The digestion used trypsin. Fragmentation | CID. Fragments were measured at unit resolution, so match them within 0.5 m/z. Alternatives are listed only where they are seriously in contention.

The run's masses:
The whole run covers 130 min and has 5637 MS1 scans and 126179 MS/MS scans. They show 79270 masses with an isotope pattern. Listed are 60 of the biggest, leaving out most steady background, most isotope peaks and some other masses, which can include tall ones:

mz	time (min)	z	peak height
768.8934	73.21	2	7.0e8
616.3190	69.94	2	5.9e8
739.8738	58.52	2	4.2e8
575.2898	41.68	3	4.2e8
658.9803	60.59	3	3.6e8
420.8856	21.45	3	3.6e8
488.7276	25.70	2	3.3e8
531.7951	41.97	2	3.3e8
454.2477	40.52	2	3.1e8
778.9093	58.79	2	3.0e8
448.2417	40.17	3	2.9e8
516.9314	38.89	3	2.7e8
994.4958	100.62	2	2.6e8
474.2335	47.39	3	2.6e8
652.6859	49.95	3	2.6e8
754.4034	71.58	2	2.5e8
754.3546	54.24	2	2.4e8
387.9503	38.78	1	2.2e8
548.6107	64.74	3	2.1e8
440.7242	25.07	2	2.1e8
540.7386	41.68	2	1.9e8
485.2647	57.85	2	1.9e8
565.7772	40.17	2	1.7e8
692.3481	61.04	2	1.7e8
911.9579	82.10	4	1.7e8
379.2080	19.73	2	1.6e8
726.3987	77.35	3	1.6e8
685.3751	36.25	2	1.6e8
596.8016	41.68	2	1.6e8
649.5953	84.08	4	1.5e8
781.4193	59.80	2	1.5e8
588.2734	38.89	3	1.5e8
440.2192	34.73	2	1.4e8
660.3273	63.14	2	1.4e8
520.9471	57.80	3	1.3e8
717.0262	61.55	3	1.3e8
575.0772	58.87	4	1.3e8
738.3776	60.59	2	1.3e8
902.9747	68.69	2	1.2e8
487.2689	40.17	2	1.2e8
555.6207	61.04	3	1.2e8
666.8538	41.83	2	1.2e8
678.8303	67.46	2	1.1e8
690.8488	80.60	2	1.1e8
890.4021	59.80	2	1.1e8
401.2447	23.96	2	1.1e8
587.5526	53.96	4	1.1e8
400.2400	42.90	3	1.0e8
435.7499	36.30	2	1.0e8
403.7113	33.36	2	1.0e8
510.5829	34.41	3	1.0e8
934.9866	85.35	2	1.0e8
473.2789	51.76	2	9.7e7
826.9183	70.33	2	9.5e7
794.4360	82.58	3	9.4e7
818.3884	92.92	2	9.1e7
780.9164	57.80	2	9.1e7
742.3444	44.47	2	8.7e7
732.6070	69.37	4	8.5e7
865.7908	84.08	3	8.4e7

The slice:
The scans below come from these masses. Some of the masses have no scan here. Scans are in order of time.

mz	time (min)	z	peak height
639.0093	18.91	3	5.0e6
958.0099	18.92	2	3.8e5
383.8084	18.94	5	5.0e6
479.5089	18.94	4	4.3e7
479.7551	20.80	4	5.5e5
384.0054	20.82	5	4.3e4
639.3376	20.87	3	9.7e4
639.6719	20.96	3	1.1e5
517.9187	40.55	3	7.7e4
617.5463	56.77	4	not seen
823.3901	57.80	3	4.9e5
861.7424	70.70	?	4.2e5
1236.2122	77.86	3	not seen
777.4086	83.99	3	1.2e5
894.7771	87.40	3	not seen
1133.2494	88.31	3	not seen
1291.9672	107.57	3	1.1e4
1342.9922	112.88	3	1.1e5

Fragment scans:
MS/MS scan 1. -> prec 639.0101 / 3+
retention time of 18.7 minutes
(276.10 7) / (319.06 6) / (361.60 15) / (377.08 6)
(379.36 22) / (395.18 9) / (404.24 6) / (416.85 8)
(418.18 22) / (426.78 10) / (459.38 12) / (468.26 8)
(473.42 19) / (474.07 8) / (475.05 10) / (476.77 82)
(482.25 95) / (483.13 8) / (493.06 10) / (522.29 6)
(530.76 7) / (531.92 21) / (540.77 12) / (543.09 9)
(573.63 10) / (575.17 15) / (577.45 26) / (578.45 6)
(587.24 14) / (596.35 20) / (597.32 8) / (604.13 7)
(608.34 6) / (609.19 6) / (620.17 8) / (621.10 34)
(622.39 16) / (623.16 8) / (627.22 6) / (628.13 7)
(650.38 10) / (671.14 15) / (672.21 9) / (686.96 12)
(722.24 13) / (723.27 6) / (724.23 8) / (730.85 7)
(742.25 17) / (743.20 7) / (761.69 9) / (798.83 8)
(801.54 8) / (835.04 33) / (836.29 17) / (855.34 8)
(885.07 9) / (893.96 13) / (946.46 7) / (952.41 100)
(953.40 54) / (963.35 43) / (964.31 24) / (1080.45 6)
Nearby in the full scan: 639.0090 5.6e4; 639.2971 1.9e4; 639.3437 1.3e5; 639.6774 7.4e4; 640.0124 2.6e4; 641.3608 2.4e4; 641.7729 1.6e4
Assignments: 319.06 -> y3; 543.09 -> y5; 671.14 -> y6; 742.25 -> y7; 855.34 -> y8; 952.41 -> y9; 476.77 -> y9++; 1080.45 -> y10; 540.77 -> y10++; 801.54 -> y15++; 577.45 -> y16+++; 893.96 -> y17++; 596.35 -> y17+++; 722.24 -> b7; 361.60 -> b7++; 418.18 -> b8++; 963.35 -> b9; 482.25 -> b9++; 530.76 -> b10++; 587.24 -> b11++; 686.96 -> b13++; 798.83 -> b15++; 575.17 -> b6-H2O; 885.07 -> b17++ or y17-H2O++; 723.27 -> b7 iso1; 743.20 -> y7 iso1; 953.40 -> y9 iso1; 964.31 -> b9 iso1
Candidate: KGQHAAEIQPLAQSHATK 0.99

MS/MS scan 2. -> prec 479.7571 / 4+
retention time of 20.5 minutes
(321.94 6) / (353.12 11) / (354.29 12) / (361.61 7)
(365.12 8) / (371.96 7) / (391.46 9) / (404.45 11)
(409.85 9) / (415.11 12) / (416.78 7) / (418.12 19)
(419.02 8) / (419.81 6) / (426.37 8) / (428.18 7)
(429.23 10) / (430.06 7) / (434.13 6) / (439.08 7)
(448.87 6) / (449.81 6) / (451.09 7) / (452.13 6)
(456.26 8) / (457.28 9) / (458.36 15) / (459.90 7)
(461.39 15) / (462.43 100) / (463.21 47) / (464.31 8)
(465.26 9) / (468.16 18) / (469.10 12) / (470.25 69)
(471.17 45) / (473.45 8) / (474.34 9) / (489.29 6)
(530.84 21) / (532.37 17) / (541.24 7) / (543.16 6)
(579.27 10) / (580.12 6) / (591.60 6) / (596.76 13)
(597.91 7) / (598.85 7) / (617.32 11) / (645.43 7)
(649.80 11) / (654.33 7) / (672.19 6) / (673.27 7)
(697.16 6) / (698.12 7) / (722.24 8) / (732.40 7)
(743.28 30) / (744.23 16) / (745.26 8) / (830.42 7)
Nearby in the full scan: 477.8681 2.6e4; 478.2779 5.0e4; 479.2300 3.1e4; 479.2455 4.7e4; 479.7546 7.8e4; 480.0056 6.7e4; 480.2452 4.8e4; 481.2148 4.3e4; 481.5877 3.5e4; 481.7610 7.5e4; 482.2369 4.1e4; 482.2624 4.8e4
Against scan 1, the neutral mass is about 0.99 Da heavier. Recurring here: that scan's b10++, y5, y10++ and y17+++.
Assignments: 456.26 -> y4; 543.16 -> y5; 672.19 -> y6; 743.28 -> y7; 541.24 -> y10++; 596.76 -> y17+++; 451.09 -> b4; 530.84 -> b10++; 473.45 -> b9-H2O++; 744.23 -> y7 iso1
Candidate: KGQHAAEIQPLAQ(deam)SHATK 0.90

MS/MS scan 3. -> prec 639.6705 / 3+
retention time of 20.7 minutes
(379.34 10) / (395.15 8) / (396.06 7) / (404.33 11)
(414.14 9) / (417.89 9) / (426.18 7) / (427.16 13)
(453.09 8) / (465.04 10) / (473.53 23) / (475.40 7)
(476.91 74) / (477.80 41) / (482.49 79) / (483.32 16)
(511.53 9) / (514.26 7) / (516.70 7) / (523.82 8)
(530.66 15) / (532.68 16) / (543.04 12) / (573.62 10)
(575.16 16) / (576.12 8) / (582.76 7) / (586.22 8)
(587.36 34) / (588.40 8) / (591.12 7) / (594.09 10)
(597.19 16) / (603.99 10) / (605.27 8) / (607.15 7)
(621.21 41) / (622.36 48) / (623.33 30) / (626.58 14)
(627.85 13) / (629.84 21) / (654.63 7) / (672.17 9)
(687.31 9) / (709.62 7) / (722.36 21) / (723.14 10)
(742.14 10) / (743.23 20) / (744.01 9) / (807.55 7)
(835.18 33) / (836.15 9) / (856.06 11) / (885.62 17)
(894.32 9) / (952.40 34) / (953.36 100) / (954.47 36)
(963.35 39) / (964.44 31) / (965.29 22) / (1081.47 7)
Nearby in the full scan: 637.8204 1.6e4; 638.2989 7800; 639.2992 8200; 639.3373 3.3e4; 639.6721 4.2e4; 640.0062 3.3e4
Assignments: 543.04 -> y5; 672.17 -> y6; 743.23 -> y7; 953.36 -> y9; 476.91 -> y9++; 1081.47 -> y10; 894.32 -> y17++; 963.35 -> b9; 482.49 -> b9++; 530.66 -> b10++; 587.36 -> b11++; 687.31 -> b13++; 575.16 -> b6-H2O; 835.18 -> b16++ or b8; 885.62 -> b17++ or y17-H2O++; 954.47 -> y9 iso1
Candidate: KGQHAAEIQPLAQ(deam)SHATK picked at isotope +1 0.50 or something else 0.50

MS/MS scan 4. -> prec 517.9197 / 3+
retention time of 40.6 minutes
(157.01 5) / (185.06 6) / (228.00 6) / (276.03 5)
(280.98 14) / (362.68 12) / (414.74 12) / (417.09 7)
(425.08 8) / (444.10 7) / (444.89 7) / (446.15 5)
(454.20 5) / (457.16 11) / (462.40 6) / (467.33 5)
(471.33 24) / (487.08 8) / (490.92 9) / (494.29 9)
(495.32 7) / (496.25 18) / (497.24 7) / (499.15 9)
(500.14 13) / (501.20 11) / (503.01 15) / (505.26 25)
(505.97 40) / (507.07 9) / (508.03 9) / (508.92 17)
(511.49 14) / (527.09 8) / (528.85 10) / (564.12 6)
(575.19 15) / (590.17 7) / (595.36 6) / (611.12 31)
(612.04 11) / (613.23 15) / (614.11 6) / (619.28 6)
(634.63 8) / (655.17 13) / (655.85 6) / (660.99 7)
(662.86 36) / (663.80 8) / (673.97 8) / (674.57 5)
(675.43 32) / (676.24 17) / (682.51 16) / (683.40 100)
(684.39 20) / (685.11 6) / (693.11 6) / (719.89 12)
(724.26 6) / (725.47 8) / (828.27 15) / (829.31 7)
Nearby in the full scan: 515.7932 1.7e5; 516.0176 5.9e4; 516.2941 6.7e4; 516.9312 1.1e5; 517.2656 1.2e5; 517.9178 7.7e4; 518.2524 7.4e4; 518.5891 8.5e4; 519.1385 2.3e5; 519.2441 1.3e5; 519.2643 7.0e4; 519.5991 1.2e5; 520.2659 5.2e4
Assignments: 425.08 -> y3; 496.25 -> y4; 611.12 -> y5; 724.26 -> y6; 362.68 -> y6++; 613.23 -> y10++; 662.86 -> y11++; 719.89 -> y12++; 228.00 -> b2; 828.27 -> b7; 414.74 -> b7++; 471.33 -> b8++; 528.85 -> b9++; 276.03 -> y2-H2O; 497.24 -> y4 iso1; 612.04 -> y5 iso1; 829.31 -> b7 iso1
Candidate: LNVKN(deam)EELDAMM(ox)K 0.65 or LNVKN(deam)EELDAM(ox)MK 0.30

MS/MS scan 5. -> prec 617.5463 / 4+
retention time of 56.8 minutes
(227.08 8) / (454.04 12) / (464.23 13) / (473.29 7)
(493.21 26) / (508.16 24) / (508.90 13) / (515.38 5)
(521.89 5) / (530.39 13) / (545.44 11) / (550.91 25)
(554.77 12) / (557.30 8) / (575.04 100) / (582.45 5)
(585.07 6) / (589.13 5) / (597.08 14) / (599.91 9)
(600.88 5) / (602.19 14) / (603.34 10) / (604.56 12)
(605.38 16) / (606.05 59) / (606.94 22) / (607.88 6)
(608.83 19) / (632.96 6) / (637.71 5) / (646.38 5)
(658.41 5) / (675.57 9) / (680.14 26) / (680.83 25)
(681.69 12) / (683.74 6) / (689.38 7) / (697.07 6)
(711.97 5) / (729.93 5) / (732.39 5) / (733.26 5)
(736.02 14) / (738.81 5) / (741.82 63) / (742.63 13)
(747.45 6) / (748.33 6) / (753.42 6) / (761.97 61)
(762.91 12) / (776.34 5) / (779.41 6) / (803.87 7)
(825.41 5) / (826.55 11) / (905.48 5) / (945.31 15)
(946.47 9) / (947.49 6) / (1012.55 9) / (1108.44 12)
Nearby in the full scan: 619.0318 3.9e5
Assignments: 515.38 -> y4; 493.21 -> y8++; 550.91 -> y9++; 680.14 -> y11++; 454.04 -> y11+++; 761.97 -> y12++; 826.55 -> y13++; 905.48 -> y15++; 227.08 -> b2; 557.30 -> b5; 658.41 -> b6; 945.31 -> b9; 1108.44 -> b10; 554.77 -> b10++; 741.82 -> b13++; 606.05 -> y10-H2O++; 1012.55 -> b18++ or y17-H2O++; 946.47 -> b9 iso1
Candidate: ILAQMTGTEYMQDPDEEALRR 0.98

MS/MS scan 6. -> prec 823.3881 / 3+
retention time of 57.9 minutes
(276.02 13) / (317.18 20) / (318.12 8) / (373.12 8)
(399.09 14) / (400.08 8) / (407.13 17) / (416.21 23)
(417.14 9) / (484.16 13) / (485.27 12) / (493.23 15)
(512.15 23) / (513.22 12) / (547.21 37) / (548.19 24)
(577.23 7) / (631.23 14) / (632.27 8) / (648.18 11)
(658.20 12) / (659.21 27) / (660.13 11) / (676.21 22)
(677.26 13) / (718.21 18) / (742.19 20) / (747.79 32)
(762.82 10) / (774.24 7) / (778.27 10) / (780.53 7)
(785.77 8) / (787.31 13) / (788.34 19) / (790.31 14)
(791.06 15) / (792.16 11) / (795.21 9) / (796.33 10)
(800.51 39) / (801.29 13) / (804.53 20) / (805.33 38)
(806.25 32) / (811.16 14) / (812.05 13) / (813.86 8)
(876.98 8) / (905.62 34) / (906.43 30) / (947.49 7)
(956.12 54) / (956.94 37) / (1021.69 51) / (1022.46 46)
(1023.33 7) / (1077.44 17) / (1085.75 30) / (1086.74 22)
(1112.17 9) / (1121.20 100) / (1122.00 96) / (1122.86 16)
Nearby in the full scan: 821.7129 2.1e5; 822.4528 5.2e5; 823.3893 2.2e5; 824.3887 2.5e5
Assignments: 493.23 -> y8++; 876.98 -> y14++; 905.62 -> y15++; 956.12 -> y16++; 1021.69 -> y17++; 1085.75 -> y18++; 1121.20 -> y19++; 747.79 -> y19+++; 658.20 -> b6; 790.31 -> b14++
Candidate: ILAQMTGTEYMQDPDEEALRR picked at isotope +1 0.55 or ILAQ(deam)MTGTEYMQDPDEEALRR 0.20 or ILAQMTGTEYMQ(deam)DPDEEALRR 0.10 or something else 0.15

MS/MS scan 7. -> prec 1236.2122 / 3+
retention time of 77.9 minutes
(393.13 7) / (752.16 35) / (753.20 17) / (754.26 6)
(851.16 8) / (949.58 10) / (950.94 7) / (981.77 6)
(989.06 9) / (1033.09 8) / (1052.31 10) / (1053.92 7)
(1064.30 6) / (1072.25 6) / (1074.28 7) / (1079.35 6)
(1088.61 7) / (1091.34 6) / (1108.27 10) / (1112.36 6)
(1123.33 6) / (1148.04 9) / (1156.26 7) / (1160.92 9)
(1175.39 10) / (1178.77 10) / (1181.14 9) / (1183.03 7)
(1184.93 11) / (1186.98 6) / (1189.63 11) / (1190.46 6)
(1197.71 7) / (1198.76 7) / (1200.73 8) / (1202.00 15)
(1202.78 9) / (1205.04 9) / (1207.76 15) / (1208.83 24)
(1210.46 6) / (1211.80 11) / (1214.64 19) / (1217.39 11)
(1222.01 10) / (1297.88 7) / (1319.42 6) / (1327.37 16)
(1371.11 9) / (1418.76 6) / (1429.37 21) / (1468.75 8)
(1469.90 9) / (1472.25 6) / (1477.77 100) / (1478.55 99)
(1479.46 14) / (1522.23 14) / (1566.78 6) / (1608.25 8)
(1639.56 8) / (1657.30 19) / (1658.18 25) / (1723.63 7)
Assignments: -
Candidate: not identified

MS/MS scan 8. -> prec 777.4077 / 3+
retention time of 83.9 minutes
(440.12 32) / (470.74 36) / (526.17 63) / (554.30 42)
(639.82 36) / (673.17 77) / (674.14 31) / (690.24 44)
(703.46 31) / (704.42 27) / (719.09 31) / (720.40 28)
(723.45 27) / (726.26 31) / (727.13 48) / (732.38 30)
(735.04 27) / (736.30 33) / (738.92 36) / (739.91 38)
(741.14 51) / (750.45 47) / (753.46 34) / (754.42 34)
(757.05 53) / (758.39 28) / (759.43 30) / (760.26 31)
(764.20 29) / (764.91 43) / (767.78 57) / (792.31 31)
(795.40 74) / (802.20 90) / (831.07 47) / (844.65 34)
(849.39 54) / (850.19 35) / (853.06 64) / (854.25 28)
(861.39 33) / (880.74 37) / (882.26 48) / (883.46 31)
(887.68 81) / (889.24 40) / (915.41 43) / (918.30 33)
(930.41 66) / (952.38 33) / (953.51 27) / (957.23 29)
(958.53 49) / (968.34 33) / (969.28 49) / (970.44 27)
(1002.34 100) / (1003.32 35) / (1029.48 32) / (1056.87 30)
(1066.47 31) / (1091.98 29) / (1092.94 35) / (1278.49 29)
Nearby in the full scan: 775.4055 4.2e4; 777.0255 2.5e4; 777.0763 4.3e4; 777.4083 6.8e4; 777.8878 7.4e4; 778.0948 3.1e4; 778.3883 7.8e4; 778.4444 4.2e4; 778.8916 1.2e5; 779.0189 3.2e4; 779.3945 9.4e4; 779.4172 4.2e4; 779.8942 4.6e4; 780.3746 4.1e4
Assignments: 720.40 -> y6; 849.39 -> y7; 690.24 -> y12++; 889.24 -> y16++; 1002.34 -> y18++; 1066.47 -> y19++; 554.30 -> b5; 952.38 -> b9; 1092.94 -> b20++; 850.19 -> y7 iso1
Candidate: VVELLADIVQNSSLEDSQ(deam)IEK 0.30 or VVELLADIVQNSSLEDSQIEK picked at isotope +1 0.20 or something else 0.50

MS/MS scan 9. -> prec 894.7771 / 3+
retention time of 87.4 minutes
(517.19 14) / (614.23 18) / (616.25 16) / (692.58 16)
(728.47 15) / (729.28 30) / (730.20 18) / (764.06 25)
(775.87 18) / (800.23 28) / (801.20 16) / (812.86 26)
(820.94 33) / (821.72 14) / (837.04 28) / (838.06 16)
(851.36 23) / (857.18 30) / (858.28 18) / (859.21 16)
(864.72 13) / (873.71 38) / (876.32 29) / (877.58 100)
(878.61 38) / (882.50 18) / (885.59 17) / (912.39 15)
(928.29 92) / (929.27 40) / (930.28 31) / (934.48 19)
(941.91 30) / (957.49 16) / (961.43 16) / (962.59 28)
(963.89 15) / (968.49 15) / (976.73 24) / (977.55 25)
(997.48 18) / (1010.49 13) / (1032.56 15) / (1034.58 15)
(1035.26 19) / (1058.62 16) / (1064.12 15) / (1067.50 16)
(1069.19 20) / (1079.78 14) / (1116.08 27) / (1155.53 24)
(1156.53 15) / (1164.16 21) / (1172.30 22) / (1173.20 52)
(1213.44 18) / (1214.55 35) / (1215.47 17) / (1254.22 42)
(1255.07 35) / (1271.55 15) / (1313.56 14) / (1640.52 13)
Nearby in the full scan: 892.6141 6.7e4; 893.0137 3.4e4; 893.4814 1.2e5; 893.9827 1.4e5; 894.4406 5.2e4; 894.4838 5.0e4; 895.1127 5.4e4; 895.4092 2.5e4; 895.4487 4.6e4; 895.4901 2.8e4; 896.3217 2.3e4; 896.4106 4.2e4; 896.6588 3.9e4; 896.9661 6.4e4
Assignments: 614.23 -> y4; 729.28 -> y5; 800.23 -> y6; 928.29 -> y7; 1155.53 -> y9; 963.89 -> y16++; 1271.55 -> b11; 728.47 -> b13++; 764.06 -> b14++; 1640.52 -> b15; 820.94 -> b15++; 877.58 -> b16++; 941.91 -> b17++; 1034.58 -> b19++; 1116.08 -> b20++; 1254.22 -> b22++; 730.20 -> y5 iso1; 801.20 -> y6 iso1; 929.27 -> y7 iso1; 1156.53 -> y9 iso1
Candidate: LLNN(deam)GDKWEAEIAANIQADYLYR picked at isotope +1 0.40 or LLNN(deam)GDKWEAEIAANIQ(deam)ADYLYR 0.25 or LLN(deam)NGDKWEAEIAANIQADYLYR picked at isotope +1 0.10 or LLNN(deam)GDKWEAEIAANIQADYLYR(cit) 0.05 or something else 0.20

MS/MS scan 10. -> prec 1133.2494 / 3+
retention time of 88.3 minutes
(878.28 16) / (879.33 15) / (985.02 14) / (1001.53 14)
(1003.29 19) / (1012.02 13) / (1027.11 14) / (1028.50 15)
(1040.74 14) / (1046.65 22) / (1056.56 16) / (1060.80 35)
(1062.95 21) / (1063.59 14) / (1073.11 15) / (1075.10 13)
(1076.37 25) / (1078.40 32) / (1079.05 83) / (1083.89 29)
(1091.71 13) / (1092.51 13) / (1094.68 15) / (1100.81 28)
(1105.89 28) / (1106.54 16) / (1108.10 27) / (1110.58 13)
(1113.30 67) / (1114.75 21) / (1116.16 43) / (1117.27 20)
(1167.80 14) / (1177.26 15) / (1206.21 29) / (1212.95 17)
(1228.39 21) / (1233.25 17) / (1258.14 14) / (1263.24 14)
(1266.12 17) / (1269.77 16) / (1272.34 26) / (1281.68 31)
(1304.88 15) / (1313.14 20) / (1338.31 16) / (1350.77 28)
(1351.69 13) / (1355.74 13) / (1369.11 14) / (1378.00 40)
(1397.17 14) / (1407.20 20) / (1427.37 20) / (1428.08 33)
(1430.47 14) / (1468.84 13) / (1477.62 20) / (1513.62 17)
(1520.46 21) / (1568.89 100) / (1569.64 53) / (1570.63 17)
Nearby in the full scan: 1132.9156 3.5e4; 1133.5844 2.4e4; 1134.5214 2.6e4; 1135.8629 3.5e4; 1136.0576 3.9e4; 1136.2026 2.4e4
Assignments: 1027.11 -> y19++; 1083.89 -> y20++; 1269.77 -> y24++; 1313.14 -> y25++; 1378.00 -> y26++; 1427.37 -> y27++; 1520.46 -> y29++; 1568.89 -> y30++; 1079.05 -> y31+++
Candidate: YPPSVVESDAADIVFLIDSSDAVKPDGIAHIR picked at isotope +1 0.40 or something else 0.60

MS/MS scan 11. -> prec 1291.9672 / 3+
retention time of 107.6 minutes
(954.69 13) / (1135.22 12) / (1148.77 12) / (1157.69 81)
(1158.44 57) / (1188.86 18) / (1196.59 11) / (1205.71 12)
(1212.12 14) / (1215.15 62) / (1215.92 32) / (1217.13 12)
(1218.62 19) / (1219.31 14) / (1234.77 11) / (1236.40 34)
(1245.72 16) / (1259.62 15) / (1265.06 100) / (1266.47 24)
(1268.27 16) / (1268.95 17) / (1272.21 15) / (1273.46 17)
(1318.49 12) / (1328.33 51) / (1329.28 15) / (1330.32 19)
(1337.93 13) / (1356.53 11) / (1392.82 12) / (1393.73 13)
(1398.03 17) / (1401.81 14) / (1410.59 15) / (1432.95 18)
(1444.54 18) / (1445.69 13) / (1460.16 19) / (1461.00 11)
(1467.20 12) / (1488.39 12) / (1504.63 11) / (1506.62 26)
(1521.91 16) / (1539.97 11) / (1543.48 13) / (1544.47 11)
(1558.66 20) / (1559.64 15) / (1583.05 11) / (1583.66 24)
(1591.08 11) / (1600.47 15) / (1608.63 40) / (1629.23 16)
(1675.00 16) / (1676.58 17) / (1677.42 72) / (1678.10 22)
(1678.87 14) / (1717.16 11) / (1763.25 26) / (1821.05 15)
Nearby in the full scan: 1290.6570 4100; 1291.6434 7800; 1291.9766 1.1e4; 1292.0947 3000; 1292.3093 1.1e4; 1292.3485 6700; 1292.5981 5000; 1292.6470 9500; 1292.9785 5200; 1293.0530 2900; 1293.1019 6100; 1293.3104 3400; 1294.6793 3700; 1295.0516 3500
Assignments: 1157.69 -> y20++; 1215.15 -> y21++; 1328.33 -> y23++; 1392.82 -> y24++; 1218.62 -> b12; 1558.66 -> b28++; 1608.63 -> b29++; 1148.77 -> y10 or y20-H2O++; 1444.54 -> b14 or b26++
Candidate: GYQGDPSSALLELLDPEQNANFLDHYLDVPVDLSK picked at isotope +1 0.45 or GYQGDPSSALLELLDPEQN(deam)ANFLDHYLDVPVDLSK 0.10 or GYQGDPSSALLELLDPEQNAN(deam)FLDHYLDVPVDLSK 0.10 or GYQGDPSSALLELLDPEQ(deam)NANFLDHYLDVPVDLSK 0.05 or something else 0.30

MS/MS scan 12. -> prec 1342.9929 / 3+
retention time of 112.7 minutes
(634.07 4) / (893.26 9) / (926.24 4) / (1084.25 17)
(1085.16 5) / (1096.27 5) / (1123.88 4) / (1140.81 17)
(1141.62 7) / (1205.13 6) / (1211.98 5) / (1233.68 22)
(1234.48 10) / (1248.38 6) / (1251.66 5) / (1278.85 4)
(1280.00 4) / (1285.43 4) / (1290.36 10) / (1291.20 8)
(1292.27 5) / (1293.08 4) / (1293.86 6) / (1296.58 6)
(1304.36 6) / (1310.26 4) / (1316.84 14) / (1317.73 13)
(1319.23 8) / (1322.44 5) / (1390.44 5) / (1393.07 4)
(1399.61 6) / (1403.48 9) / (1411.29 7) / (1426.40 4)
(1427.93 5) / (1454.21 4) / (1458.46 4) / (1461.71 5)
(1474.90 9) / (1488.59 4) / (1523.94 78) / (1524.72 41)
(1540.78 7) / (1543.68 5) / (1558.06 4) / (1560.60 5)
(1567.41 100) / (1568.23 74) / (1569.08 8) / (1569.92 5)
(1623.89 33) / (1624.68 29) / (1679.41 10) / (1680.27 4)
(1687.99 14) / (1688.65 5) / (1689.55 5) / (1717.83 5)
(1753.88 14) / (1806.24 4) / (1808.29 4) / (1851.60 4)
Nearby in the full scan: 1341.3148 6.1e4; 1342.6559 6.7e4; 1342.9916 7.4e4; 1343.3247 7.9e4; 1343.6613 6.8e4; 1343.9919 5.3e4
Assignments: 1084.25 -> y19++; 1140.81 -> y20++; 1233.68 -> y22++; 1290.36 -> y23++; 1411.29 -> y25++; 1523.94 -> y27++; 1567.41 -> y28++; 1623.89 -> y29++; 1687.99 -> y30++; 1753.88 -> y31++; 893.26 -> b7; 1560.60 -> b13
Candidate: EEDFMQLSPQELISVISNDSLNVEKEEVVFEAVMK picked at isotope +1 0.90

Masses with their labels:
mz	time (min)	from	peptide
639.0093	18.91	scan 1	KGQHAAEIQPLAQSHATK
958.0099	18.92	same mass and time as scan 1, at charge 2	KGQHAAEIQPLAQSHATK
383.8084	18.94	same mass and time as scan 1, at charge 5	KGQHAAEIQPLAQSHATK
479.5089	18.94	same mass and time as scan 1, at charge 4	KGQHAAEIQPLAQSHATK
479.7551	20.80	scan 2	KGQHAAEIQPLAQ(deam)SHATK
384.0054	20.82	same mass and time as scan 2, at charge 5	KGQHAAEIQPLAQ(deam)SHATK
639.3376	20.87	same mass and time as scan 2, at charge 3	KGQHAAEIQPLAQ(deam)SHATK
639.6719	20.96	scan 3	KGQHAAEIQPLAQ(deam)SHATK picked at isotope +1 (uncertain)
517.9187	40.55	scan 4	LNVKN(deam)EELDAMM(ox)K (site uncertain)
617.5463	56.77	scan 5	ILAQMTGTEYMQDPDEEALRR
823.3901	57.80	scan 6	ILAQMTGTEYMQDPDEEALRR picked at isotope +1 (modification uncertain)
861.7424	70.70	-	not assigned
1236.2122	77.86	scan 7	not assigned
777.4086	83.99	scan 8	VVELLADIVQNSSLEDSQ(deam)IEK (only a guess)
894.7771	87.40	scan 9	LLNN(deam)GDKWEAEIAANIQADYLYR picked at isotope +1 (only a guess)
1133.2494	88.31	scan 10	YPPSVVESDAADIVFLIDSSDAVKPDGIAHIR picked at isotope +1 (only a guess)
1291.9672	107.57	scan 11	GYQGDPSSALLELLDPEQNANFLDHYLDVPVDLSK picked at isotope +1 (only a guess)
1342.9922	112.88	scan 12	EEDFMQLSPQELISVISNDSLNVEKEEVVFEAVMK picked at isotope +1